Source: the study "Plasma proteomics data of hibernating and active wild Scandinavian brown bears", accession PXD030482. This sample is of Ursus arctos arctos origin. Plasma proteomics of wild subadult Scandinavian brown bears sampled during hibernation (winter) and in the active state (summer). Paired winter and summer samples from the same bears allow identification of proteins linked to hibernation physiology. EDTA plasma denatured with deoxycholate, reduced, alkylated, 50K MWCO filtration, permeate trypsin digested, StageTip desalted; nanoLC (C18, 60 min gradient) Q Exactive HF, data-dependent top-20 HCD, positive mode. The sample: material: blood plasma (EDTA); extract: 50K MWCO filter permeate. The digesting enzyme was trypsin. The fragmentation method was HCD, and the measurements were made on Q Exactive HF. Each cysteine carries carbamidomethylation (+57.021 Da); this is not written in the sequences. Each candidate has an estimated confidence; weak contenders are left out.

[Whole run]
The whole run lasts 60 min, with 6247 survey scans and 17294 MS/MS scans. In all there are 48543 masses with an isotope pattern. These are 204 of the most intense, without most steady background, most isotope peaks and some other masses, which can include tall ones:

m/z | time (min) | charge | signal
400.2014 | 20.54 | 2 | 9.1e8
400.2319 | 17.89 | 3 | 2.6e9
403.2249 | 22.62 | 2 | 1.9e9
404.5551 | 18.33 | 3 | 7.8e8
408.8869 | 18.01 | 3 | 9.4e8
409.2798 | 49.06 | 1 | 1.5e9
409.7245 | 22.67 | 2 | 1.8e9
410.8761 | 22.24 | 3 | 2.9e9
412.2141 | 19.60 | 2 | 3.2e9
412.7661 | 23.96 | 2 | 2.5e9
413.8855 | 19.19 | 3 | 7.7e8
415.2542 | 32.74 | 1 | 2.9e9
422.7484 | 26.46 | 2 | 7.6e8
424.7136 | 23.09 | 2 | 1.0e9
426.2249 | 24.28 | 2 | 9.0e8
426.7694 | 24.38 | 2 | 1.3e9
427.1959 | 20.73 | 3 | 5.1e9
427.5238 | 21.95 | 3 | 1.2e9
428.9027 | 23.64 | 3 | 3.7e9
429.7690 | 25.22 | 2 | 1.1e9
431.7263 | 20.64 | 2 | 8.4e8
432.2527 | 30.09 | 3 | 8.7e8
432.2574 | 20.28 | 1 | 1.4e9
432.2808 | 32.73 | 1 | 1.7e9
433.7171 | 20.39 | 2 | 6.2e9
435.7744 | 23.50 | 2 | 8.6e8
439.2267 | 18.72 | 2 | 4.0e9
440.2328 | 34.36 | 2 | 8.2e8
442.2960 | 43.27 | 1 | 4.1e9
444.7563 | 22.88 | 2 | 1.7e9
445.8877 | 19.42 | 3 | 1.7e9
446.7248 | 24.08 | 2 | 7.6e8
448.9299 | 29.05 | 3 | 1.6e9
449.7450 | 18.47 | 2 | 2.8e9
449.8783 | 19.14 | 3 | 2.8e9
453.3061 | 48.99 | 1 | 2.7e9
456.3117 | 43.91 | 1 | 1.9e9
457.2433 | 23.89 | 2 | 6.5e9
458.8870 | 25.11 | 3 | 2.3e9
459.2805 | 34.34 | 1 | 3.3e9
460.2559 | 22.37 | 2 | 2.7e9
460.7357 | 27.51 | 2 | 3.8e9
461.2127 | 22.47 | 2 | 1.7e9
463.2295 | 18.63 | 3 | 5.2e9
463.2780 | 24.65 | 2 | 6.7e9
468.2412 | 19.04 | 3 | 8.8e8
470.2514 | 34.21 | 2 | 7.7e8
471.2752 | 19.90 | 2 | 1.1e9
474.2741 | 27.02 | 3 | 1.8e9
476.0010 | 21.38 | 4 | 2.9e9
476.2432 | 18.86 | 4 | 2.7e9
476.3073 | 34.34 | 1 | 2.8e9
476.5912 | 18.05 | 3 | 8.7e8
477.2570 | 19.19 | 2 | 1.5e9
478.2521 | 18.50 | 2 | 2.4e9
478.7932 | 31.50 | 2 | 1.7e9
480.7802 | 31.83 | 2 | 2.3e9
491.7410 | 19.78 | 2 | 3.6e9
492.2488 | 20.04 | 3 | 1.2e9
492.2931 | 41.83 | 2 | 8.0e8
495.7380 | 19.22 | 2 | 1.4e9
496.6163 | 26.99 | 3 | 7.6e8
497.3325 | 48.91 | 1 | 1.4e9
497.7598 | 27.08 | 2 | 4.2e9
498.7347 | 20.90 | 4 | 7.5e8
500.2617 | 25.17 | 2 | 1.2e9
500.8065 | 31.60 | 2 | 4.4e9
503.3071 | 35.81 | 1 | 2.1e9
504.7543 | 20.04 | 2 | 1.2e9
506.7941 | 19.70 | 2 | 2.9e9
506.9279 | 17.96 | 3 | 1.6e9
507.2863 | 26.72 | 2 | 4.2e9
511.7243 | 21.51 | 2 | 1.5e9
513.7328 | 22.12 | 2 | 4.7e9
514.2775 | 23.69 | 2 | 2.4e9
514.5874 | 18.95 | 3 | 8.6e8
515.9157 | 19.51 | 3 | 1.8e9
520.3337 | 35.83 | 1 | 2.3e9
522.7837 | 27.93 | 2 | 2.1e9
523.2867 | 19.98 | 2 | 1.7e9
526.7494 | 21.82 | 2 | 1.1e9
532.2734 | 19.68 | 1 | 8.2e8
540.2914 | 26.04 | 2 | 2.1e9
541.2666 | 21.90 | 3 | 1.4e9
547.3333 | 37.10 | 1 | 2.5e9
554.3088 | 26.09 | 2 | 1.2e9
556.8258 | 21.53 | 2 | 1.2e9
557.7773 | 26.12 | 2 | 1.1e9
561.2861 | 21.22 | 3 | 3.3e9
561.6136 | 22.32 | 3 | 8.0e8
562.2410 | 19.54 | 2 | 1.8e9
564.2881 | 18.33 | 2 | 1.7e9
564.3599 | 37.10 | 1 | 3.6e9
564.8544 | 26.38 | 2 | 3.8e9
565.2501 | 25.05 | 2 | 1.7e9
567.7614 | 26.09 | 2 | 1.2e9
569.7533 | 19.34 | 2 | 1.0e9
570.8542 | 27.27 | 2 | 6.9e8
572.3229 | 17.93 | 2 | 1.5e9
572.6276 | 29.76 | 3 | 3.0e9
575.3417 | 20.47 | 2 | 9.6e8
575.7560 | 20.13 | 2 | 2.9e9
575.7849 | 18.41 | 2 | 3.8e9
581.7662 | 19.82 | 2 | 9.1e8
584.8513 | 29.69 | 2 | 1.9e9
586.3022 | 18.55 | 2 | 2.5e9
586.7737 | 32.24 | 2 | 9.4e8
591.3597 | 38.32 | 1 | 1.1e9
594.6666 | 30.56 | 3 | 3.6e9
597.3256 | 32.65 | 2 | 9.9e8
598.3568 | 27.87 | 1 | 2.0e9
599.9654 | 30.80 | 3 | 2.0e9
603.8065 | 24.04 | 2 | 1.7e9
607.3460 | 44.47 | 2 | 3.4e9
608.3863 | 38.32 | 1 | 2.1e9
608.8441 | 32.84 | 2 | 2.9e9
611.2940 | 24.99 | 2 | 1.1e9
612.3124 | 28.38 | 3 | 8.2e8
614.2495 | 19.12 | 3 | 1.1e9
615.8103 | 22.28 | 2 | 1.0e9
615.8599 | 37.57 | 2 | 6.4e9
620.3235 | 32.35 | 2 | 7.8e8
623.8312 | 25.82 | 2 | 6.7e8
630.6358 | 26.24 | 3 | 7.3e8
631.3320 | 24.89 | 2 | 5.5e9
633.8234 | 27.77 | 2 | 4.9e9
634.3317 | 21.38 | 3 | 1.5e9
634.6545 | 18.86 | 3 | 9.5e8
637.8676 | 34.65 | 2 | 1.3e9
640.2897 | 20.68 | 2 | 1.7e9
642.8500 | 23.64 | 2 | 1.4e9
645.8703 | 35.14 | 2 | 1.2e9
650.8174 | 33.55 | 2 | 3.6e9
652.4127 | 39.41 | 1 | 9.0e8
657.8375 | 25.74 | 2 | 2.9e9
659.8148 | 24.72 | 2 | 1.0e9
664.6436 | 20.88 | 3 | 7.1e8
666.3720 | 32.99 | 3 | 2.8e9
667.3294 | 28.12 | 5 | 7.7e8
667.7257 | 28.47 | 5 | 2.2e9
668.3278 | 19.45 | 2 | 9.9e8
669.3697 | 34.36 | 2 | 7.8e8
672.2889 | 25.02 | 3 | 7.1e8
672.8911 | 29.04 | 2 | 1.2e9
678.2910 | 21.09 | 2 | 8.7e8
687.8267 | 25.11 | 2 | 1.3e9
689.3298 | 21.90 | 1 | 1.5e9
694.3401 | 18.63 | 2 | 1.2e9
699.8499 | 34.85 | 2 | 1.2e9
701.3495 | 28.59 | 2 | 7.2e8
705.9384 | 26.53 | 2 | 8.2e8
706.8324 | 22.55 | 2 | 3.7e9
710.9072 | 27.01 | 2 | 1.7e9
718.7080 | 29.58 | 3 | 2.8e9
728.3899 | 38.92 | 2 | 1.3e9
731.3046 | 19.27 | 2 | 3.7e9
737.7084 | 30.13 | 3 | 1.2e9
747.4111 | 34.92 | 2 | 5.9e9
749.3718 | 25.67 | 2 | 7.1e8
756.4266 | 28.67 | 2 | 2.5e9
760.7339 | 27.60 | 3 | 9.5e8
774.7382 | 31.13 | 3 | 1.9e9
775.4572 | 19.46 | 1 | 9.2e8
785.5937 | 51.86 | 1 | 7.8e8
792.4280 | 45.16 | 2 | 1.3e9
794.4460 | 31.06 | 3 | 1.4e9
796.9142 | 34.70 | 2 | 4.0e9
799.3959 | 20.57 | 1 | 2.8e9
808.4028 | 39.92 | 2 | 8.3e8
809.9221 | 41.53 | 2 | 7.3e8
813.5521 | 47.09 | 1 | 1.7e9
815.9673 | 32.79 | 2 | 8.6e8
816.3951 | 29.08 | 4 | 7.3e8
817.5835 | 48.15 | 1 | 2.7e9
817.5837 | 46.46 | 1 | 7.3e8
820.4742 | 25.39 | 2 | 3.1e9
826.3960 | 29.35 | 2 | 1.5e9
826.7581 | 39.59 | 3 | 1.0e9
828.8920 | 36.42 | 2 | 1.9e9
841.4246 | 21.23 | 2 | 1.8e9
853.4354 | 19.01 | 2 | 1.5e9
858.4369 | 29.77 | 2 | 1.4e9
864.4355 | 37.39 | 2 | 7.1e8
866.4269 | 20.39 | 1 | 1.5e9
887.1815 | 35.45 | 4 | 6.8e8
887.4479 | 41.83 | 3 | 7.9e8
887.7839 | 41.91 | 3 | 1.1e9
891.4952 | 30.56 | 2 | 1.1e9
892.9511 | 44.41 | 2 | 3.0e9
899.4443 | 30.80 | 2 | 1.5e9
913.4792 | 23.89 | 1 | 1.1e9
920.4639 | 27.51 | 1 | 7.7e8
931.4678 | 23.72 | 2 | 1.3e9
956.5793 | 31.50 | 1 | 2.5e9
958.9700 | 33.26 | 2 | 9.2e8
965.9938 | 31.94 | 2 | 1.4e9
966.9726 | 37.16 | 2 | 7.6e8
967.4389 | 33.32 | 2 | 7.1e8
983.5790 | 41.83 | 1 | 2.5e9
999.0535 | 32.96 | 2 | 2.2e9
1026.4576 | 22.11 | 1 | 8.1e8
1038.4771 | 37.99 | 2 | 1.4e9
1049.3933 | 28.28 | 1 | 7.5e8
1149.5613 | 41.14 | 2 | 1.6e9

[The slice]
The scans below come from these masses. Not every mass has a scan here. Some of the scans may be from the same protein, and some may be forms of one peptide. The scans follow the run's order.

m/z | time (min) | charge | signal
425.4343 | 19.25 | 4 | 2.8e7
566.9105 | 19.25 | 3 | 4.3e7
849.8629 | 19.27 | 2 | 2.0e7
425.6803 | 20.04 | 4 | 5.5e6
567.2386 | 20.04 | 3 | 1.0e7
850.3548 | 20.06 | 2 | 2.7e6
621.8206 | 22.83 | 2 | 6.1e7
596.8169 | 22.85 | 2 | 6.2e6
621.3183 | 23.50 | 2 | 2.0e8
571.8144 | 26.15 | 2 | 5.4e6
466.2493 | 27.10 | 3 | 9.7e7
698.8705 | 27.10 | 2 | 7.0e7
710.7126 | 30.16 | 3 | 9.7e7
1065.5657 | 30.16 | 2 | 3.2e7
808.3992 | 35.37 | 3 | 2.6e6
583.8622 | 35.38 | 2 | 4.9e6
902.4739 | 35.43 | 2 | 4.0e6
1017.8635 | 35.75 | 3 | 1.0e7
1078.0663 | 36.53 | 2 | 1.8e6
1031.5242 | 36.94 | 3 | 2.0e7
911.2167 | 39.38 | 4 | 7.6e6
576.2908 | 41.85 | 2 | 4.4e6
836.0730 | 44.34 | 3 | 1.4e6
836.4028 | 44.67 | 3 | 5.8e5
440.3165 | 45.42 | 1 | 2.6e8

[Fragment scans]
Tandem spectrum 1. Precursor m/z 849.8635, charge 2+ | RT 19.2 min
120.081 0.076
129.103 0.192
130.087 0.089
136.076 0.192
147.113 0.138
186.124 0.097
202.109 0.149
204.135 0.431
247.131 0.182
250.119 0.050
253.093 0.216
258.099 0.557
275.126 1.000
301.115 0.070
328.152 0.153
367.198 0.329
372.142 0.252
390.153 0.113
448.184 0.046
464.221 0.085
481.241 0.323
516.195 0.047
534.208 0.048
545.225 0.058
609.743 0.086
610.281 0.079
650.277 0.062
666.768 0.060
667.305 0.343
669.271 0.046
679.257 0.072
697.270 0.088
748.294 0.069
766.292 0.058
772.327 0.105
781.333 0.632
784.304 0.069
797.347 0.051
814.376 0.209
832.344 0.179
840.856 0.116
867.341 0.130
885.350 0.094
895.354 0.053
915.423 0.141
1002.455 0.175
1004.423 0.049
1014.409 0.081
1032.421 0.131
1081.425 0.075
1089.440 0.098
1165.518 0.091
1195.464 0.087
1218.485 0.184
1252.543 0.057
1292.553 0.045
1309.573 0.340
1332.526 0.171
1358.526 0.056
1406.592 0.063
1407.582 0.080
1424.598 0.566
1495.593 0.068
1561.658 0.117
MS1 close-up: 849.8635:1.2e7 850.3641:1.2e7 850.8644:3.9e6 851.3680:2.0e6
What each peak is: 147.113 -> y1 | 204.135 -> y2 | 367.198 -> y3 | 481.241 -> y4 | 610.281 -> y5 | 667.305 -> y6 | 814.376 -> y7 | 915.423 -> y8 | 1002.455 -> y9 | 1165.518 -> y10 | 1252.543 -> y11 | 1309.573 -> y12 | 1424.598 -> y13 | 1561.658 -> y14 | 781.333 -> y14^2+ | 275.126 -> b2 | 390.153 -> b3 | 534.208 -> b5 | 697.270 -> b6 | 784.304 -> b7 | 885.350 -> b8 | 1032.421 -> b9 | 1089.440 -> b10 | 545.225 -> b10^2+ | 1218.485 -> b11 | 609.743 -> b11^2+ | 1332.526 -> b12 | 666.768 -> b12^2+ | 1495.593 -> b13 | 748.294 -> b13^2+ | 129.103 -> y1-H2O | 130.087 -> y1-NH3 | 186.124 -> y2-H2O | 650.277 -> y6-NH3 | 797.347 -> y7-NH3 | 1292.553 -> y12-NH3 | 1406.592 -> y13-H2O | 1407.582 -> y13-NH3 | 772.327 -> y14-H2O^2+ | 372.142 -> b3-H2O | 516.195 -> b5-H2O | 679.257 -> b6-H2O | 766.292 -> b7-H2O | 867.341 -> b8-H2O | 1014.409 -> b9-H2O | 247.131 -> a2 | 669.271 -> a6 | 1004.423 -> a9 | 840.856 -> prec-H2O^2+ | 253.093 -> internal-HD | 301.115 -> internal-GEN | 448.184 -> internal-FGEN | 120.081 -> immonium F | 136.076 -> immonium Y
ID: HHDGSYSTFGENYGK
Confidence in the match: 99%
Protein: Alpha-2-macroglobulin (LOC103669158, A0A384CLK6, Ursus maritimus)

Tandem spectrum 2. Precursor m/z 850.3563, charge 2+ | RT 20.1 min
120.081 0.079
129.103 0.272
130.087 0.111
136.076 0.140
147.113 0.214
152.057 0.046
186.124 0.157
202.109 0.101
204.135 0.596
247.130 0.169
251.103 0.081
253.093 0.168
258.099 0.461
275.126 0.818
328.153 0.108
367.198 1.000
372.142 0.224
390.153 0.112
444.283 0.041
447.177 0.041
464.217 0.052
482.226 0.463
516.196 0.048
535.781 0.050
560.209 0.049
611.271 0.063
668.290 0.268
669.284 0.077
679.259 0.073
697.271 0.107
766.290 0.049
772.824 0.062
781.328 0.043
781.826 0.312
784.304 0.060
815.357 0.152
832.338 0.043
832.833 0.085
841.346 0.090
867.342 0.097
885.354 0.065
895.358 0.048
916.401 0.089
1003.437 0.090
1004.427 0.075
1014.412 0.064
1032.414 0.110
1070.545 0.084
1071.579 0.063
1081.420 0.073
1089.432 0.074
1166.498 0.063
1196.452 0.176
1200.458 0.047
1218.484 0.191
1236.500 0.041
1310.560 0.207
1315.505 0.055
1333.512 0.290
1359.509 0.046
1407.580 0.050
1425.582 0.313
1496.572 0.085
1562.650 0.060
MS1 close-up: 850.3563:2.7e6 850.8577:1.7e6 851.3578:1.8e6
Compared with scan 1, this peptide measures about 0.99 Da heavier. The peaks in common include that scan's b7, b8, b9, b10, b11, y1, y2 and y3. Moved by the same mass: scan 1's b12 to 1333.512, b13 to 1496.572, y4 to 482.226, y5 to 611.271, y6 to 668.290.
What each peak is: 147.113 -> y1 | 204.135 -> y2 | 367.198 -> y3 | 482.226 -> y4 | 611.271 -> y5 | 668.290 -> y6 | 815.357 -> y7 | 916.401 -> y8 | 1003.437 -> y9 | 1166.498 -> y10 | 1310.560 -> y12 | 1425.582 -> y13 | 1562.650 -> y14 | 781.826 -> y14^2+ | 275.126 -> b2 | 390.153 -> b3 | 447.177 -> b4 | 697.271 -> b6 | 784.304 -> b7 | 885.354 -> b8 | 1032.414 -> b9 | 1089.432 -> b10 | 1218.484 -> b11 | 1333.512 -> b12 | 1496.572 -> b13 | 129.103 -> y1-H2O | 130.087 -> y1-NH3 | 186.124 -> y2-H2O | 464.217 -> y4-H2O | 1236.500 -> y11-NH3 | 1407.580 -> y13-H2O | 772.824 -> y14-H2O^2+ | 372.142 -> b3-H2O | 516.196 -> b5-H2O | 679.259 -> b6-H2O | 766.290 -> b7-H2O | 867.342 -> b8-H2O | 1014.412 -> b9-H2O | 1315.505 -> b12-H2O | 247.130 -> a2 | 1004.427 -> a9 | 841.346 -> prec-H2O^2+ | 251.103 -> internal-SY | 253.093 -> internal-HD | 120.081 -> immonium F | 136.076 -> immonium Y
ID: HHDGSYSTFGEN(+0.98)YGK
Confidence in the match: 99%
Protein: Alpha-2-macroglobulin (LOC103669158, A0A384CLK6, Ursus maritimus)

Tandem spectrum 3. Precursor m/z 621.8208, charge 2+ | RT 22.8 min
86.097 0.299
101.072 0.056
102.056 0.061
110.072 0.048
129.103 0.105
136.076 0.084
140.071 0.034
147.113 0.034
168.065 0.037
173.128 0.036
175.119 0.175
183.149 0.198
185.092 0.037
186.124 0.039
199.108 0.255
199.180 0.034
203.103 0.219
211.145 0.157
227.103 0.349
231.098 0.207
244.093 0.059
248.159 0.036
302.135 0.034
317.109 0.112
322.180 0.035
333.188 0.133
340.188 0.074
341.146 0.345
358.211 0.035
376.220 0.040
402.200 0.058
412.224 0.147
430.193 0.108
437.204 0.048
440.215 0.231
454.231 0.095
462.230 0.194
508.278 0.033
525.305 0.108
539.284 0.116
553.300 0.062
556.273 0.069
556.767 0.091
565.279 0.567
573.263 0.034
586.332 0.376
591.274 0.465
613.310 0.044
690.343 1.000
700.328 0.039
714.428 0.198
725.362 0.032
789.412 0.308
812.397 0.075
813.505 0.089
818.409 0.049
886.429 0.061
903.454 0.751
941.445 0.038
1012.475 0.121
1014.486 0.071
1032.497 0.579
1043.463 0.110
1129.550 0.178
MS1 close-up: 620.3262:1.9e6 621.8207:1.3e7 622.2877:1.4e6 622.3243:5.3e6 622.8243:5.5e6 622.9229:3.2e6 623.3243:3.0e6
What each peak is: 175.119 -> y1 | 333.188 -> y3 | 462.230 -> y4 | 591.274 -> y5 | 690.343 -> y6 | 789.412 -> y7 | 903.454 -> y8 | 1032.497 -> y9 | 1129.550 -> y10 | 565.279 -> y10^2+ | 211.145 -> b2 | 340.188 -> b3 | 454.231 -> b4 | 553.300 -> b5 | 573.263 -> y5-H2O | 886.429 -> y8-NH3 | 1014.486 -> y9-H2O | 556.273 -> y10-H2O^2+ | 556.767 -> y10-NH3^2+ | 322.180 -> b3-H2O | 437.204 -> b4-NH3 | 183.149 -> a2 | 525.305 -> a5 | 613.310 -> prec-NH3^2+ | 199.108 -> internal-PE-CO | 227.103 -> internal-PE | 244.093 -> internal-EN | 341.146 -> internal-PEN | 440.215 -> internal-PENV | 539.284 -> internal-PENVV | 86.097 -> immonium L/I | 102.056 -> immonium E
ID: LPENVVEESAR
Confidence in the match: 99%
Protein: Alpha-2-macroglobulin (LOC103669158, A0A384CLK6, Ursus maritimus)

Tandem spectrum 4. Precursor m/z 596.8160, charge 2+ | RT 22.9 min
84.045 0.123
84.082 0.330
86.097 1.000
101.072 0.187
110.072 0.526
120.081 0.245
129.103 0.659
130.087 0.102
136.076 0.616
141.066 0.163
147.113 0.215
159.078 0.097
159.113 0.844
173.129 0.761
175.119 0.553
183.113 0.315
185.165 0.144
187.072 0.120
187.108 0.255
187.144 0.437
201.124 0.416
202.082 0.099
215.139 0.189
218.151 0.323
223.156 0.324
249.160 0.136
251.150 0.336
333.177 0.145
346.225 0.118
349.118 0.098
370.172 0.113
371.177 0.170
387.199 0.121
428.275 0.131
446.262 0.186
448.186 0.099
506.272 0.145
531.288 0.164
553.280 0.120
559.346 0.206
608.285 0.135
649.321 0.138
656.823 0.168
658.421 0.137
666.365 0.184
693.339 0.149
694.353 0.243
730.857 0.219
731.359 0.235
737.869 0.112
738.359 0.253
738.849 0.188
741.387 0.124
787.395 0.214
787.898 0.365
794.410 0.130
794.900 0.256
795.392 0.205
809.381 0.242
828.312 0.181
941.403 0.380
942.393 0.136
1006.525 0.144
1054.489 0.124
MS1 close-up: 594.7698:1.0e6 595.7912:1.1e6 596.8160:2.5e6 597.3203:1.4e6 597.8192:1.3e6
What each peak is: 147.113 -> y1 | 218.151 -> y2 | 333.177 -> y3 | 446.262 -> y4 | 559.346 -> y5 | 658.421 -> y6 | 1006.525 -> y9 | 187.108 -> b2 | 129.103 -> y1-H2O | 130.087 -> y1-NH3 | 201.124 -> y2-NH3 | 370.172 -> b4-H2O | 159.113 -> a2 | 349.118 -> internal-SNM(+15.99) | 448.186 -> internal-VSNM(+15.99) | 84.082 -> immonium K-NH3 | 86.097 -> immonium L/I
ID: SVSNM(+15.99)VIIDAK
Confidence in the match: 99%
Protein: Alpha-2-macroglobulin (LOC103669158, A0A384CLK6, Ursus maritimus)

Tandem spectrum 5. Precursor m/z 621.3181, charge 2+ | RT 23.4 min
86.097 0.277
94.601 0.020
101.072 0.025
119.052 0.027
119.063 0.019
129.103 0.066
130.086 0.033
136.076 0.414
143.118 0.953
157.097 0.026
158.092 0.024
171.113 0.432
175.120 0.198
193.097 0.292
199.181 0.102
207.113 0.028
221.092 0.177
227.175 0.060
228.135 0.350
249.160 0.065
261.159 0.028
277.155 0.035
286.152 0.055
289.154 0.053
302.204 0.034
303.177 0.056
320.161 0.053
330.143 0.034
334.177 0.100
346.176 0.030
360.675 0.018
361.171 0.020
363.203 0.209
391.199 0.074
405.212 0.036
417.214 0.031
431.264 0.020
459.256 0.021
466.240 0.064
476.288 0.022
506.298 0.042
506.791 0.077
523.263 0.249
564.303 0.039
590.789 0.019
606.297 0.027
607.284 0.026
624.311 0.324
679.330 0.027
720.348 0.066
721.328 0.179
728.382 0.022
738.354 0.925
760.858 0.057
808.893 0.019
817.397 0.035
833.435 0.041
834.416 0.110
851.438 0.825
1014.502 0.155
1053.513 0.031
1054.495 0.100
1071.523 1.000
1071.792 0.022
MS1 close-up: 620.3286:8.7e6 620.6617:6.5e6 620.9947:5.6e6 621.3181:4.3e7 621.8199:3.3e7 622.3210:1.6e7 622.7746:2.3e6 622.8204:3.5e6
What each peak is: 175.120 -> y1 | 303.177 -> y2 | 466.240 -> y3 | 523.263 -> y4 | 624.311 -> y5 | 738.354 -> y6 | 851.438 -> y7 | 1014.502 -> y8 | 1071.523 -> y9 | 171.113 -> b2 | 228.135 -> b3 | 391.199 -> b4 | 158.092 -> y1-NH3 | 286.152 -> y2-NH3 | 606.297 -> y5-H2O | 607.284 -> y5-NH3 | 720.348 -> y6-H2O | 721.328 -> y6-NH3 | 360.675 -> y6-H2O^2+ | 361.171 -> y6-NH3^2+ | 833.435 -> y7-H2O | 834.416 -> y7-NH3 | 417.214 -> y7-H2O^2+ | 1053.513 -> y9-H2O | 1054.495 -> y9-NH3 | 143.118 -> a2 | 363.203 -> a4 | 129.103 -> internal-VG-CO | 157.097 -> internal-VG | 193.097 -> internal-GY-CO | 221.092 -> internal-GY | 249.160 -> internal-YL-CO | 277.155 -> internal-YL | 320.161 -> internal-VGY | 334.177 -> internal-GYL | 86.097 -> immonium L/I | 101.072 -> immonium Q | 136.076 -> immonium Y
ID: AVGYLNTGYQR
Confidence in the match: 99%
Protein: Alpha-2-macroglobulin (LOC103669158, A0A384CLK6, Ursus maritimus)

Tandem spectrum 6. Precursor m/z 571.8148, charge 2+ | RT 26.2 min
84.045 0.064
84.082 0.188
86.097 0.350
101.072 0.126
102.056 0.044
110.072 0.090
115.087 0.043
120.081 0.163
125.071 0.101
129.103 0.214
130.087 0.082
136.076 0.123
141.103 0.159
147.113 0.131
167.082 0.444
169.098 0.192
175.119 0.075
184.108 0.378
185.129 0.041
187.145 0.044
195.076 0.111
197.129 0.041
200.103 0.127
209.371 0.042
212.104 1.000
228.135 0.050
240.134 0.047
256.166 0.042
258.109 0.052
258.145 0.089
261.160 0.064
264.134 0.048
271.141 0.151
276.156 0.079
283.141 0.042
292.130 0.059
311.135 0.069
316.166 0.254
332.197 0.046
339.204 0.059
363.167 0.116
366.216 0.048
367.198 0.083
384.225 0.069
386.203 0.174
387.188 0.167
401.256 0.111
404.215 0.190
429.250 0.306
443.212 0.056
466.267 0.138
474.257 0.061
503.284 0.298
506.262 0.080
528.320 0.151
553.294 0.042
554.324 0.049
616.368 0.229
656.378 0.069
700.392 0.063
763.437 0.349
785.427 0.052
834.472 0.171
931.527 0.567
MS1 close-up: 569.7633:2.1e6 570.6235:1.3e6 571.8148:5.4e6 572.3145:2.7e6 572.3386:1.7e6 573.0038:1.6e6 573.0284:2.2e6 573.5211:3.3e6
What each peak is: 147.113 -> y1 | 276.156 -> y2 | 404.215 -> y3 | 503.284 -> y4 | 616.368 -> y5 | 763.437 -> y6 | 834.472 -> y7 | 931.527 -> y8 | 466.267 -> y8^2+ | 212.104 -> b2 | 129.103 -> y1-H2O | 130.087 -> y1-NH3 | 258.145 -> y2-H2O | 386.203 -> y3-H2O | 387.188 -> y3-NH3 | 195.076 -> b2-NH3 | 292.130 -> b3-NH3 | 363.167 -> b4-NH3 | 184.108 -> a2 | 141.103 -> internal-PA-CO | 169.098 -> internal-PA | 228.135 -> internal-VQ | 258.109 -> internal-QE | 261.160 -> internal-FL | 283.141 -> internal-NPA | 316.166 -> internal-PAF | 332.197 -> internal-AFL | 429.250 -> internal-PAFL | 528.320 -> internal-PAFLV | 656.378 -> internal-PAFLVQ | 84.045 -> immonium E-H2O | 84.082 -> immonium K-NH3 | 86.097 -> immonium L/I | 101.072 -> immonium Q | 102.056 -> immonium E | 120.081 -> immonium F
ID: PNPAFLVQEK
Confidence in the match: 99%
Protein: Alpha-2-macroglobulin (LOC103669158, A0A384CLK6, Ursus maritimus)

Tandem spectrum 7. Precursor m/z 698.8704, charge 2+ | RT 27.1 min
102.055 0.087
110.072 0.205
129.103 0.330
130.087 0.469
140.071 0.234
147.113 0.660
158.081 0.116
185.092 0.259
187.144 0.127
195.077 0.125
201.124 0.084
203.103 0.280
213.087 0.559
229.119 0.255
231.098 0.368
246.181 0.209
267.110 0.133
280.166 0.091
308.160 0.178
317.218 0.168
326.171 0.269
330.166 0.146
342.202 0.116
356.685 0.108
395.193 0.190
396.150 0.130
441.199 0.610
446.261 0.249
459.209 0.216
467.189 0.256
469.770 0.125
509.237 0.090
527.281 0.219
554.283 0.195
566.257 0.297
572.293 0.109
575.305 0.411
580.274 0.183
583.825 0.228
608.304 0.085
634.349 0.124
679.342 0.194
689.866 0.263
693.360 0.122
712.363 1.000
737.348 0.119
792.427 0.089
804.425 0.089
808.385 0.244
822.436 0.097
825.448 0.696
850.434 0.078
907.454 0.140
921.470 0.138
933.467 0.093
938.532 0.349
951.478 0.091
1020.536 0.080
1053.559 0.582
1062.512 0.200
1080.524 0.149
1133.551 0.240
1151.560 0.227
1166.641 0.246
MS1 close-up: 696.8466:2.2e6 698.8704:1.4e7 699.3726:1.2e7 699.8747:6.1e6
What each peak is: 147.113 -> y1 | 246.181 -> y2 | 317.218 -> y3 | 446.261 -> y4 | 575.305 -> y5 | 712.363 -> y6 | 356.685 -> y6^2+ | 825.448 -> y7 | 938.532 -> y8 | 469.770 -> y8^2+ | 1053.559 -> y9 | 527.281 -> y9^2+ | 1166.641 -> y10 | 583.825 -> y10^2+ | 634.349 -> y11^2+ | 231.098 -> b2 | 459.209 -> b4 | 572.293 -> b5 | 822.436 -> b7 | 951.478 -> b8 | 1080.524 -> b9 | 1151.560 -> b10 | 129.103 -> y1-H2O | 130.087 -> y1-NH3 | 213.087 -> b2-H2O | 326.171 -> b3-H2O | 441.199 -> b4-H2O | 554.283 -> b5-H2O | 804.425 -> b7-H2O | 933.467 -> b8-H2O | 1062.512 -> b9-H2O | 1133.551 -> b10-H2O | 102.055 -> a1 | 203.103 -> a2 | 689.866 -> prec-H2O^2+ | 201.124 -> internal-LD-CO | 229.119 -> internal-LD | 267.110 -> internal-HE | 330.166 -> internal-TLD | 342.202 -> internal-LDL | 396.150 -> internal-HEE | 467.189 -> internal-HEEA | 509.237 -> internal-LHEE | 110.072 -> immonium H
ID: ETLDLLHEEAVK
Confidence in the match: 99%
Protein: Alpha-2-macroglobulin (LOC103669158, A0A384CLK6, Ursus maritimus)

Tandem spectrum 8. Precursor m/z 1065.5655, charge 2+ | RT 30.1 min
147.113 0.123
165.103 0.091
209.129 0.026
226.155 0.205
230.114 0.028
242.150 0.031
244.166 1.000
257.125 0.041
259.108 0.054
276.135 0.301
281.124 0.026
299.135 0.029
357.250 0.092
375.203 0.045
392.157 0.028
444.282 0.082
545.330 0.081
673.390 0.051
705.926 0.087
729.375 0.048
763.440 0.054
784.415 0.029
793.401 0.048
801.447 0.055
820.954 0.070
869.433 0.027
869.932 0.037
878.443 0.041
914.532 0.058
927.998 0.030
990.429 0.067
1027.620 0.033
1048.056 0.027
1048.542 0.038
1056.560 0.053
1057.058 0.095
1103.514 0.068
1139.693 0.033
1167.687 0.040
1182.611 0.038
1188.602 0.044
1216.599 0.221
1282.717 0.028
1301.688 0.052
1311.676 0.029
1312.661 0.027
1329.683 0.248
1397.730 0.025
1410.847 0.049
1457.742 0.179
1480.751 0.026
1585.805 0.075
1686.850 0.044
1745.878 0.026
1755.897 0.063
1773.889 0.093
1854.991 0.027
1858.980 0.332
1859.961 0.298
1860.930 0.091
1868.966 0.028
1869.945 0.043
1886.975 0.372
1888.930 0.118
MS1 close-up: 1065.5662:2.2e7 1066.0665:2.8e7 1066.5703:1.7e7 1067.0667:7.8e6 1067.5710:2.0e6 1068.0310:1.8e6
What each peak is: 147.113 -> y1 | 244.166 -> y2 | 357.250 -> y3 | 444.282 -> y4 | 545.330 -> y5 | 673.390 -> y6 | 801.447 -> y7 | 914.532 -> y8 | 1027.620 -> y9 | 1410.847 -> y12 | 705.926 -> y12^2+ | 763.440 -> y13^2+ | 820.954 -> y14^2+ | 1854.991 -> y16 | 927.998 -> y16^2+ | 276.135 -> b2 | 375.203 -> b3 | 990.429 -> b8 | 1103.514 -> b9 | 1216.599 -> b10 | 1329.683 -> b11 | 1457.742 -> b12 | 729.375 -> b12^2+ | 1585.805 -> b13 | 793.401 -> b13^2+ | 1686.850 -> b14 | 1773.889 -> b15 | 1886.975 -> b16 | 226.155 -> y2-H2O | 784.415 -> y7-NH3 | 259.108 -> b2-NH3 | 1311.676 -> b11-H2O | 1312.661 -> b11-NH3 | 878.443 -> b15-H2O^2+ | 1868.966 -> b16-H2O | 1869.945 -> b16-NH3 | 1188.602 -> a10 | 1301.688 -> a11 | 1745.878 -> a15 | 1858.980 -> a16 | 1056.560 -> prec-H2O^2+ | 1057.058 -> prec-NH3^2+ | 230.114 -> internal-QT | 242.150 -> internal-LQ | 257.125 -> internal-QQ
ID: FQVDDDNRLLLQQTSLPK
Confidence in the match: 99%
Protein: Alpha-2-macroglobulin (LOC103669158, A0A384CLK6, Ursus maritimus)

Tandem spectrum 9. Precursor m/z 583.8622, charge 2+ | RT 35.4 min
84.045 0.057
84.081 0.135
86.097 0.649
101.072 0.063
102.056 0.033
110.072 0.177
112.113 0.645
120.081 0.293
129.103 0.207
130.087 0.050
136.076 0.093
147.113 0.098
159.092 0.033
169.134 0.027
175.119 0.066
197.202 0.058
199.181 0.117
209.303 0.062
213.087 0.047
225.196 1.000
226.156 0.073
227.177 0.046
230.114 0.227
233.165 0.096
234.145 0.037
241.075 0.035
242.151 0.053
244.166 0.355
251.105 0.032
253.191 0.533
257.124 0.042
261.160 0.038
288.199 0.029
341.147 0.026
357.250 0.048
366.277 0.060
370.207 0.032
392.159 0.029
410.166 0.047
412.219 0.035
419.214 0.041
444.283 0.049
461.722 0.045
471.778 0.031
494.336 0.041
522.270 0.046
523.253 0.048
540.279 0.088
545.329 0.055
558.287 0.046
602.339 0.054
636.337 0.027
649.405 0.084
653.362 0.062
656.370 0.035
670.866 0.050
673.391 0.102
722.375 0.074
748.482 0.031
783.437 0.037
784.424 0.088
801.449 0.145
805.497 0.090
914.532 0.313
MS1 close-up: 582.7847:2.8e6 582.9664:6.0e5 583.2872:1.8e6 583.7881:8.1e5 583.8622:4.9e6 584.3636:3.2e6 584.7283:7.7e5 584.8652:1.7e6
Relative to scan 8, the neutral mass is about 963.41 Da lighter. Shared peaks include scan 8's y1, y2, y3, y4, y5, y6, y7 and y8. Moved by the same mass: that scan's b10 to 253.191 (b2 here), b11 to 366.277 (b3 here), b12 to 494.336 (b4 here).
What each peak is: 147.113 -> y1 | 244.166 -> y2 | 357.250 -> y3 | 444.283 -> y4 | 545.329 -> y5 | 673.391 -> y6 | 801.449 -> y7 | 914.532 -> y8 | 253.191 -> b2 | 366.277 -> b3 | 494.336 -> b4 | 129.103 -> y1-H2O | 130.087 -> y1-NH3 | 226.156 -> y2-H2O | 783.437 -> y7-H2O | 784.424 -> y7-NH3 | 112.113 -> a1 | 225.196 -> a2 | 199.181 -> internal-LL-CO | 227.177 -> internal-LL | 230.114 -> internal-QT | 242.151 -> internal-LQ | 257.124 -> internal-QQ | 370.207 -> internal-LQQ | 84.045 -> immonium Q-NH3 | 84.081 -> immonium K-NH3 | 86.097 -> immonium L/I | 101.072 -> immonium Q
ID: (+26.02)-LLLQQTSLPK
Confidence in the match: 85%
Lower-ranked matches: anything else (15%)
Protein: Alpha-2-macroglobulin (LOC103669158, A0A384CLK6, Ursus maritimus)

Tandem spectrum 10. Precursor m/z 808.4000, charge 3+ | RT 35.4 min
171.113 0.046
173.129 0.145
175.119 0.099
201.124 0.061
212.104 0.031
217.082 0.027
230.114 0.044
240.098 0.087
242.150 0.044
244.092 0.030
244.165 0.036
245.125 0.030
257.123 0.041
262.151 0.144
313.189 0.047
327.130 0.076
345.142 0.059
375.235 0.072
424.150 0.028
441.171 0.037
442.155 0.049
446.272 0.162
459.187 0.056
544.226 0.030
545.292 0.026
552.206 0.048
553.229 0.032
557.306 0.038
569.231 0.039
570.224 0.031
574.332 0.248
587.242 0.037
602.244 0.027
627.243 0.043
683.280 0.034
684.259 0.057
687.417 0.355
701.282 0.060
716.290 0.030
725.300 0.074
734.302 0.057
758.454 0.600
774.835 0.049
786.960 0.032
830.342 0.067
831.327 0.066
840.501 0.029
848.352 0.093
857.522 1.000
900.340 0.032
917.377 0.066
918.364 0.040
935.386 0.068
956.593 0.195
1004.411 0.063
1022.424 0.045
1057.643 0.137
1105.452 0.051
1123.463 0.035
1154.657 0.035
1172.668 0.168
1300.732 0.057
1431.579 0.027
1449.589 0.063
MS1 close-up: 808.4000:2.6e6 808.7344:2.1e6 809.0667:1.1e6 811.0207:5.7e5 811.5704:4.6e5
What each peak is: 175.119 -> y1 | 262.151 -> y2 | 375.235 -> y3 | 446.272 -> y4 | 574.332 -> y5 | 687.417 -> y6 | 758.454 -> y7 | 857.522 -> y8 | 956.593 -> y9 | 1057.643 -> y10 | 1172.668 -> y11 | 1300.732 -> y12 | 257.123 -> b2 | 459.187 -> b4 | 587.242 -> b5 | 701.282 -> b7 | 848.352 -> b8 | 935.386 -> b9 | 1022.424 -> b10 | 1123.463 -> b11 | 245.125 -> y2-NH3 | 557.306 -> y5-NH3 | 840.501 -> y8-NH3 | 1154.657 -> y11-H2O | 240.098 -> b2-NH3 | 441.171 -> b4-H2O | 442.155 -> b4-NH3 | 569.231 -> b5-H2O | 570.224 -> b5-NH3 | 627.243 -> b6-NH3 | 683.280 -> b7-H2O | 684.259 -> b7-NH3 | 830.342 -> b8-H2O | 831.327 -> b8-NH3 | 917.377 -> b9-H2O | 918.364 -> b9-NH3 | 1004.411 -> b10-H2O | 1105.452 -> b11-H2O | 1449.589 -> b14-H2O | 171.113 -> internal-VA | 173.129 -> internal-TV-CO | 201.124 -> internal-TV | 212.104 -> internal-TQ-H2O | 217.082 -> internal-DT | 230.114 -> internal-TQ | 242.150 -> internal-LQ | 244.092 -> internal-QN(+0.98) | 313.189 -> internal-ALQ | 327.130 -> internal-TQD-H2O | 345.142 -> internal-TQD
ID: QQN(+0.98)SQGGFSSTQDTVVALQALSR
Confidence in the match: 90%
Protein: Alpha-2-macroglobulin (LOC103669158, A0A384CLK6, Ursus maritimus)

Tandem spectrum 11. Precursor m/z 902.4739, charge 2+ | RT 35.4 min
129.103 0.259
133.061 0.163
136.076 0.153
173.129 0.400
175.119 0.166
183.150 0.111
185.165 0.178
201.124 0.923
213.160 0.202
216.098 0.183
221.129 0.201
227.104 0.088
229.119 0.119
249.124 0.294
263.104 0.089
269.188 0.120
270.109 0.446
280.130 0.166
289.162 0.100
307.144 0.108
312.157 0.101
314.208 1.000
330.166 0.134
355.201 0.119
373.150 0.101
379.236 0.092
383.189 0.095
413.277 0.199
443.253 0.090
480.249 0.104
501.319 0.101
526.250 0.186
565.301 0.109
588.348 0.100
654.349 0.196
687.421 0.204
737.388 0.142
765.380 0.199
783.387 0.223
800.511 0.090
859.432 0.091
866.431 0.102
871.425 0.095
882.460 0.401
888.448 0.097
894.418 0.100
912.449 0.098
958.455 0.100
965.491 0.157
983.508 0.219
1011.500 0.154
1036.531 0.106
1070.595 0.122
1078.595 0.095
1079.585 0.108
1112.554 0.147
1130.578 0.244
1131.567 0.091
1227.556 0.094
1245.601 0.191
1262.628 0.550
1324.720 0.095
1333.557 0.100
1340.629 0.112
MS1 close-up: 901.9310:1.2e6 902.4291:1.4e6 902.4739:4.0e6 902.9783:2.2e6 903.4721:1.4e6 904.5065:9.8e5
What each peak is: 133.061 -> y1 | 280.130 -> y2 | 480.249 -> y4 | 737.388 -> y6 | 866.431 -> y7 | 1036.531 -> y9 | 1262.628 -> y11 | 201.124 -> b2 | 314.208 -> b3 | 413.277 -> b4 | 1324.720 -> b12 | 263.104 -> y2-NH3 | 1245.601 -> y11-NH3 | 654.349 -> b12-NH3^2+ | 173.129 -> a2 | 312.157 -> internal-EVT-H2O | 330.166 -> internal-EVT | 526.250 -> internal-PEGLE
ID: SLLVEPEGLEKEVTFN
Confidence in the match: 99%
Protein: Alpha-2-macroglobulin (LOC103669158, A0A384CLK6, Ursus maritimus)

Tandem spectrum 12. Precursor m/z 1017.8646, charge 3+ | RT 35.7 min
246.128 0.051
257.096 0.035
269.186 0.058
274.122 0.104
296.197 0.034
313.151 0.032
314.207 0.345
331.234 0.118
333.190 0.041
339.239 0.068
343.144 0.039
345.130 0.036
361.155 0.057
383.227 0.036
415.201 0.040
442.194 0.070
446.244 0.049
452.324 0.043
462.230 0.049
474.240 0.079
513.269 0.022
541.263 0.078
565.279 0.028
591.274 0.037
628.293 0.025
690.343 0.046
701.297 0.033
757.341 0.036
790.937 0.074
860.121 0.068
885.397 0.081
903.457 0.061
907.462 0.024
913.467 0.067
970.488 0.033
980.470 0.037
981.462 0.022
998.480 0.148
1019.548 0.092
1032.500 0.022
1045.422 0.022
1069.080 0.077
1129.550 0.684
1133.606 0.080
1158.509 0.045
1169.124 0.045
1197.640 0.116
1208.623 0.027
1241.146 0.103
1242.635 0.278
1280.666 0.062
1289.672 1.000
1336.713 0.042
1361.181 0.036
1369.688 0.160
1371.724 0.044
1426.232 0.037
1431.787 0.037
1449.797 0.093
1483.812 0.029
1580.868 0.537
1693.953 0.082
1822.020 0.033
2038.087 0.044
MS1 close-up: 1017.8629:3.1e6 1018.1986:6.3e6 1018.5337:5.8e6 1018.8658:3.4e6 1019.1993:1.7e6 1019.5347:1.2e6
Compared with scan 3, this peptide measures about 1808.94 Da heavier. The peaks in common include that scan's y3, y4, y5, y6, y8, y9, y10 and y10^2+.
What each peak is: 333.190 -> y3 | 462.230 -> y4 | 591.274 -> y5 | 690.343 -> y6 | 903.457 -> y8 | 1032.500 -> y9 | 1129.550 -> y10 | 565.279 -> y10^2+ | 1242.635 -> y11 | 1483.812 -> y13 | 1580.868 -> y14 | 790.937 -> y14^2+ | 1693.953 -> y15 | 1822.020 -> y16 | 2038.087 -> y18 | 1019.548 -> y18^2+ | 1069.080 -> y19^2+ | 1133.606 -> y20^2+ | 1169.124 -> y21^2+ | 1197.640 -> y22^2+ | 1241.146 -> y23^2+ | 1289.672 -> y24^2+ | 1369.688 -> y25^2+ | 913.467 -> y25^3+ | 1426.232 -> y26^2+ | 314.207 -> b3 | 474.240 -> b4 | 1280.666 -> y24-H2O^2+ | 1361.181 -> y25-NH3^2+ | 296.197 -> b3-H2O | 446.244 -> a4 | 246.128 -> internal-LC-CO | 274.122 -> internal-LC | 313.151 -> internal-PSGA | 339.239 -> internal-PLK | 442.194 -> internal-PSGAE | 452.324 -> internal-LPLK | 541.263 -> internal-PSGAEV
ID: SLLCPSGAEVSEQLPLKLPENVVEESAR
Confidence in the match: 99%
Protein: Alpha-2-macroglobulin (LOC103669158, A0A384CLK6, Ursus maritimus)

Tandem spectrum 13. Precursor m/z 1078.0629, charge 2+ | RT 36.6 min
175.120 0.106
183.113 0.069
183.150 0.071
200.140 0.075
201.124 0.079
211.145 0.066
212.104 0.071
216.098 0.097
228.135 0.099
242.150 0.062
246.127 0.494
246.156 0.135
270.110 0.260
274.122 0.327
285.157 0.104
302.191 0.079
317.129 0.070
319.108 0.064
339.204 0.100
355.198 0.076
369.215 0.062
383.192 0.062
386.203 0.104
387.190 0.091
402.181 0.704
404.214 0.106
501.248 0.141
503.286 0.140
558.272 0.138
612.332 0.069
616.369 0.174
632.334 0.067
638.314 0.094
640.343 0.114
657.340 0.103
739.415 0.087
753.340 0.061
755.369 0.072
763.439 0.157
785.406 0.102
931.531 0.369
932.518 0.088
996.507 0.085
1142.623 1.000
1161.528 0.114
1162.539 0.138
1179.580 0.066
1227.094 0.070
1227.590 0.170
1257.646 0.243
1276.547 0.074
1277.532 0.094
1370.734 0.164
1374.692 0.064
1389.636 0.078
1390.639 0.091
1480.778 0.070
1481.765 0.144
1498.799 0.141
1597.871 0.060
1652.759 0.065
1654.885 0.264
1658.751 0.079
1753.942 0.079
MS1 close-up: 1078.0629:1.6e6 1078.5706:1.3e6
Relative to scan 6, the neutral mass is about 1012.50 Da heavier. The peaks in common include that scan's y3, y4, y5, y6 and y8.
What each peak is: 404.214 -> y3 | 503.286 -> y4 | 616.369 -> y5 | 763.439 -> y6 | 931.531 -> y8 | 1142.623 -> y10 | 1257.646 -> y11 | 1370.734 -> y12 | 1498.799 -> y13 | 1597.871 -> y14 | 1654.885 -> y15 | 1753.942 -> y16 | 274.122 -> b2 | 402.181 -> b3 | 501.248 -> b4 | 558.272 -> b5 | 657.340 -> b6 | 785.406 -> b7 | 386.203 -> y3-H2O | 387.190 -> y3-NH3 | 1480.778 -> y13-H2O | 1481.765 -> y13-NH3 | 932.518 -> y17-H2O^2+ | 1374.692 -> b13-H2O | 246.127 -> a2 | 200.140 -> internal-QV-CO | 212.104 -> internal-PN | 228.135 -> internal-QV | 242.150 -> internal-IQ | 285.157 -> internal-QVG | 640.343 -> internal-PNPAFL
ID: CIQVGVQLDPNPAFLVQEK
Confidence in the match: 99%
Protein: Alpha-2-macroglobulin (LOC103669158, A0A384CLK6, Ursus maritimus)

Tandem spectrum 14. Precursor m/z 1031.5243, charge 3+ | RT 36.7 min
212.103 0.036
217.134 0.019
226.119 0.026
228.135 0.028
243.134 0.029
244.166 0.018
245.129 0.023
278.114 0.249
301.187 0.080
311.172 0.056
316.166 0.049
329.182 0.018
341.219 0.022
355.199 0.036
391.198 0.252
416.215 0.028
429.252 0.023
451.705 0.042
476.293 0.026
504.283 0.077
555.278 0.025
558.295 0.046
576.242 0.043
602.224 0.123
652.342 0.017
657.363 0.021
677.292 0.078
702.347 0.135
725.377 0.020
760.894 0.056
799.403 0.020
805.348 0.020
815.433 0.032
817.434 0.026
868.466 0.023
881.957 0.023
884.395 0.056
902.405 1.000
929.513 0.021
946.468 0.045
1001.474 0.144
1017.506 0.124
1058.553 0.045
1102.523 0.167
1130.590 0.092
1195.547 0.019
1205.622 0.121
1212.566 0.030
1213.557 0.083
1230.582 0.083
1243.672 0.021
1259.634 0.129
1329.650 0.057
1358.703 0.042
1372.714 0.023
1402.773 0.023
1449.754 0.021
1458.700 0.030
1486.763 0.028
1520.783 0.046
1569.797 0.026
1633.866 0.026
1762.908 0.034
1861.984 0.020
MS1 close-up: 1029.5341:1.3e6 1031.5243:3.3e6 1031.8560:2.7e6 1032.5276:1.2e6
What each peak is: 244.166 -> y2 | 301.187 -> y3 | 416.215 -> y4 | 576.242 -> y5 | 677.292 -> y6 | 805.348 -> y7 | 902.405 -> y8 | 451.705 -> y8^2+ | 1001.474 -> y9 | 1102.523 -> y10 | 1230.582 -> y11 | 1329.650 -> y12 | 1458.700 -> y13 | 1017.506 -> y18^2+ | 278.114 -> b2 | 391.198 -> b3 | 504.283 -> b4 | 929.513 -> b8 | 1058.553 -> b9 | 1205.622 -> b10 | 1449.754 -> b12 | 725.377 -> b12^2+ | 1520.783 -> b13 | 760.894 -> b13^2+ | 1633.866 -> b14 | 817.434 -> b14^2+ | 1762.908 -> b15 | 881.957 -> b15^2+ | 1861.984 -> b16 | 884.395 -> y8-H2O | 1212.566 -> y11-H2O | 1213.557 -> y11-NH3 | 217.134 -> internal-FP-CO | 226.119 -> internal-PQ | 228.135 -> internal-NI | 243.134 -> internal-LE | 245.129 -> internal-FP | 311.172 -> internal-EKA-H2O | 316.166 -> internal-PFA | 329.182 -> internal-EKA | 341.219 -> internal-NIL | 355.199 -> internal-PEK | 429.252 -> internal-PFAL | 555.278 -> internal-PEKAE | 558.295 -> internal-PFALE | 602.224 -> internal-PQTCD | 657.363 -> internal-PFALEV | 702.347 -> internal-PEKAEF
ID: YNILPEKAEFPFALEVQTVPQTCDGPK selected as M+1
Confidence in the match: 90%
Protein: Alpha-2-macroglobulin (LOC103669158, A0A384CLK6, Ursus maritimus)

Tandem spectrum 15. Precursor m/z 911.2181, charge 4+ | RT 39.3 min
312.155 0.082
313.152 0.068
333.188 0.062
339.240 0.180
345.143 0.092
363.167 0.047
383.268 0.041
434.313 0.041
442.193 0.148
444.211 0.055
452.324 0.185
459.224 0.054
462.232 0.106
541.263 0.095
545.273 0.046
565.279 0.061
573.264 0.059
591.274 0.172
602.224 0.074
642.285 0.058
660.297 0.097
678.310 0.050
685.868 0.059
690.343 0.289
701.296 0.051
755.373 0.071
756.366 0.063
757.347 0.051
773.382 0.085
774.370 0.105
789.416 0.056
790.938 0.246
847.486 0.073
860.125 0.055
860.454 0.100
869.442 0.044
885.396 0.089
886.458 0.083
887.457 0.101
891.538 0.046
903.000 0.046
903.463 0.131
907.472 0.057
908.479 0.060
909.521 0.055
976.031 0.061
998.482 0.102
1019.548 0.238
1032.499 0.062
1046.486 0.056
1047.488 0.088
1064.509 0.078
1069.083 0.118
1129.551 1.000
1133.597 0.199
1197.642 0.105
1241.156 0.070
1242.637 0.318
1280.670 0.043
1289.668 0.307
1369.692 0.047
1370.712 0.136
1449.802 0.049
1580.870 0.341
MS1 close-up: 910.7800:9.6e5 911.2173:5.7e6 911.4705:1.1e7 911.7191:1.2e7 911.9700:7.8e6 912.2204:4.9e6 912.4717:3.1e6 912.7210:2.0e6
Compared with scan 12, this peptide measures about 590.27 Da heavier. Recurring here: scan 12's y14^2+, y18^2+, y19^2+, y20^2+, y22^2+, y23^2+, y24^2+ and y25^2+. Shifted by that mass: that scan's b4 to 1064.509 (b9 here).
What each peak is: 333.188 -> y3 | 462.232 -> y4 | 690.343 -> y6 | 789.416 -> y7 | 903.463 -> y8 | 1032.499 -> y9 | 1129.551 -> y10 | 565.279 -> y10^2+ | 1242.637 -> y11 | 685.868 -> y12^2+ | 1580.870 -> y14 | 790.938 -> y14^2+ | 847.486 -> y15^2+ | 976.031 -> y17^2+ | 1019.548 -> y18^2+ | 1069.083 -> y19^2+ | 1133.597 -> y20^2+ | 1197.642 -> y22^2+ | 1241.156 -> y23^2+ | 1289.668 -> y24^2+ | 860.125 -> y24^3+ | 1369.692 -> y25^2+ | 591.274 -> b5 | 678.310 -> b6 | 1064.509 -> b9 | 903.000 -> y16-NH3^2+ | 1280.670 -> y24-H2O^2+ | 312.155 -> b3-H2O | 459.224 -> b4-H2O | 573.264 -> b5-H2O | 660.297 -> b6-H2O | 773.382 -> b7-H2O | 774.370 -> b7-NH3 | 887.457 -> b8-NH3 | 1047.488 -> b9-NH3 | 313.152 -> internal-PSGA | 339.240 -> internal-PLK | 345.143 -> internal-SEQ | 363.167 -> internal-TFN | 442.193 -> internal-PSGAE | 444.211 -> internal-VSEQ | 452.324 -> internal-LPLK | 541.263 -> internal-PSGAEV | 860.454 -> y24^3+ isotope
ID: EVTFNSLLCPSGAEVSEQLPLKLPENVVEESAR
Confidence in the match: 99%
Protein: Alpha-2-macroglobulin (LOC103669158, A0A384CLK6, Ursus maritimus)

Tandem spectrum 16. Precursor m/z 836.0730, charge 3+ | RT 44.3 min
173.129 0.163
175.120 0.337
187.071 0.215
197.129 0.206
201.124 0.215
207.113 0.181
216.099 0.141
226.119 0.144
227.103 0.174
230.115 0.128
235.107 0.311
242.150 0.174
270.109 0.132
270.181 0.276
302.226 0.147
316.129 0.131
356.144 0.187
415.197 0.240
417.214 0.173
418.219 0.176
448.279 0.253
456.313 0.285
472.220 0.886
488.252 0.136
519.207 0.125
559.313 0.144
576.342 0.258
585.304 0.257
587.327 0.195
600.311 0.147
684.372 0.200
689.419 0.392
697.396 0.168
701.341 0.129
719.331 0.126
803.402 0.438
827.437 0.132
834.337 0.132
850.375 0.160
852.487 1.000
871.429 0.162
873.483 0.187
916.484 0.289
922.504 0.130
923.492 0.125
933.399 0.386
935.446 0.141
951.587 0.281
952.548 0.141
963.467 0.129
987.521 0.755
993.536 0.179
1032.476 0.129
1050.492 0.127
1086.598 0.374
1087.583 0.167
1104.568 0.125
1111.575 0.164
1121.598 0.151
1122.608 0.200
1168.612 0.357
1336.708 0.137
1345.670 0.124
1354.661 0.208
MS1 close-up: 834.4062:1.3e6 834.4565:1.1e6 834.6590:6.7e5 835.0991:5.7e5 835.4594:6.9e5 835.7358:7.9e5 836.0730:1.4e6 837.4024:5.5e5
What each peak is: 448.279 -> y4 | 576.342 -> y5 | 689.419 -> y6 | 852.487 -> y7 | 1111.575 -> y9 | 1168.612 -> y10 | 1354.661 -> y12 | 197.129 -> b2 | 719.331 -> b6 | 850.375 -> b7 | 1050.492 -> b9 | 559.313 -> y5-NH3 | 935.446 -> y17-H2O^2+ | 933.399 -> b8-H2O | 1032.476 -> b9-H2O | 356.144 -> internal-PEE
ID: VPEEYTMTVTGEGCVYLQTSLK selected as M+1
Confidence in the match: 99%
Protein: Alpha-2-macroglobulin (LOC103669158, A0A384CLK6, Ursus maritimus)

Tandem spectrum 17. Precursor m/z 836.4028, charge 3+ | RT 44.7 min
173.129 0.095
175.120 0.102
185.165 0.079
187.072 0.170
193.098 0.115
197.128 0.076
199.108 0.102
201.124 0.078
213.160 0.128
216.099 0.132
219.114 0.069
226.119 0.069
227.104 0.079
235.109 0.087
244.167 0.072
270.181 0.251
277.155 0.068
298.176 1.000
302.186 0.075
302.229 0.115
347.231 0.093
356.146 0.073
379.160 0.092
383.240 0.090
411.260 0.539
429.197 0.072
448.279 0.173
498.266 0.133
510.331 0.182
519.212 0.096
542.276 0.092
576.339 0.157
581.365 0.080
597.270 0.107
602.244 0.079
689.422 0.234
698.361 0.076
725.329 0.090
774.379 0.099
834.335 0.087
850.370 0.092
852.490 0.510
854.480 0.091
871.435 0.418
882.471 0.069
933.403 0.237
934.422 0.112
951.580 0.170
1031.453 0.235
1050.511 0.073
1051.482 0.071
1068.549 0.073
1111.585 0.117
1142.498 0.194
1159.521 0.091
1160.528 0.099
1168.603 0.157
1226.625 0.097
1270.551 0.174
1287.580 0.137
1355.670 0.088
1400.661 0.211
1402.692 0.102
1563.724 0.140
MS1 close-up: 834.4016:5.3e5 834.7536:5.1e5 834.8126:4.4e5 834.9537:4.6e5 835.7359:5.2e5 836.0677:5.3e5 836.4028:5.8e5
What each peak is: 347.231 -> y3 | 448.279 -> y4 | 576.339 -> y5 | 689.422 -> y6 | 852.490 -> y7 | 1111.585 -> y9 | 1168.603 -> y10 | 197.128 -> b2 | 850.370 -> b7 | 933.403 -> b8-H2O | 298.176 -> a3 | 356.146 -> internal-PEE | 519.212 -> internal-PEEY
ID: VPEEYTMTVTGEGCVYLQTSLK selected as M+2
Confidence in the match: 90%
Protein: Alpha-2-macroglobulin (LOC103669158, A0A384CLK6, Ursus maritimus)

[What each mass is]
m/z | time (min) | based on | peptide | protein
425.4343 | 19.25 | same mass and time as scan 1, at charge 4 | HHDGSYSTFGENYGK | Alpha-2-macroglobulin (A0A384CLK6)
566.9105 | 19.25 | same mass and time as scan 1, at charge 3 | HHDGSYSTFGENYGK | Alpha-2-macroglobulin (A0A384CLK6)
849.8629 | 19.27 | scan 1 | HHDGSYSTFGENYGK | Alpha-2-macroglobulin (A0A384CLK6)
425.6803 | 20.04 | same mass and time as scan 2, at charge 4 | HHDGSYSTFGEN(+0.98)YGK | Alpha-2-macroglobulin (A0A384CLK6)
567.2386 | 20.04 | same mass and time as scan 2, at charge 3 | HHDGSYSTFGEN(+0.98)YGK | Alpha-2-macroglobulin (A0A384CLK6)
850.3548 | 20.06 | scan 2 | HHDGSYSTFGEN(+0.98)YGK | Alpha-2-macroglobulin (A0A384CLK6)
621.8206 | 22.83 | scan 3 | LPENVVEESAR | Alpha-2-macroglobulin (A0A384CLK6)
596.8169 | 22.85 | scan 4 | SVSNM(+15.99)VIIDAK | Alpha-2-macroglobulin (A0A384CLK6)
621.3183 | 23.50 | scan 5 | AVGYLNTGYQR | Alpha-2-macroglobulin (A0A384CLK6)
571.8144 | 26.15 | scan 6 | PNPAFLVQEK | Alpha-2-macroglobulin (A0A384CLK6)
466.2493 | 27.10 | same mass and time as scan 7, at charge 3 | ETLDLLHEEAVK | Alpha-2-macroglobulin (A0A384CLK6)
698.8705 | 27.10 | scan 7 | ETLDLLHEEAVK | Alpha-2-macroglobulin (A0A384CLK6)
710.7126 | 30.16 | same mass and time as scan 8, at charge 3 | FQVDDDNRLLLQQTSLPK | Alpha-2-macroglobulin (A0A384CLK6)
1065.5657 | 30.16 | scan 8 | FQVDDDNRLLLQQTSLPK | Alpha-2-macroglobulin (A0A384CLK6)
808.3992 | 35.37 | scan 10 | QQN(+0.98)SQGGFSSTQDTVVALQALSR | Alpha-2-macroglobulin (A0A384CLK6)
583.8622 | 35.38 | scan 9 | (+26.02)-LLLQQTSLPK | Alpha-2-macroglobulin (A0A384CLK6)
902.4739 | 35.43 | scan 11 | SLLVEPEGLEKEVTFN | Alpha-2-macroglobulin (A0A384CLK6)
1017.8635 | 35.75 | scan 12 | SLLCPSGAEVSEQLPLKLPENVVEESAR | Alpha-2-macroglobulin (A0A384CLK6)
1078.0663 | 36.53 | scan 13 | CIQVGVQLDPNPAFLVQEK | Alpha-2-macroglobulin (A0A384CLK6)
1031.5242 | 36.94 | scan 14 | YNILPEKAEFPFALEVQTVPQTCDGPK selected as M+1 | Alpha-2-macroglobulin (A0A384CLK6)
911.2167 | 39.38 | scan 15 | EVTFNSLLCPSGAEVSEQLPLKLPENVVEESAR | Alpha-2-macroglobulin (A0A384CLK6)
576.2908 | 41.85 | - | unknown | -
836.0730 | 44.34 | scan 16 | VPEEYTMTVTGEGCVYLQTSLK selected as M+1 | Alpha-2-macroglobulin (A0A384CLK6)
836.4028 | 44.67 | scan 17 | VPEEYTMTVTGEGCVYLQTSLK selected as M+2 | Alpha-2-macroglobulin (A0A384CLK6)
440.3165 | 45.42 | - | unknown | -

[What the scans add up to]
- Scans 1, 2, 3, 4, 5, 6, 7, 8, 9, 10, 11, 12, 13, 14, 15, 16 and 17: 15 peptides of Alpha-2-macroglobulin (LOC103669158, A0A384CLK6, Ursus maritimus). These scans cover residues 849-867, 928-971, 1030-1040, 1046-1060, 1191-1202, 1267-1289, 1316-1382 and 1400-1410 of its 1500 residues.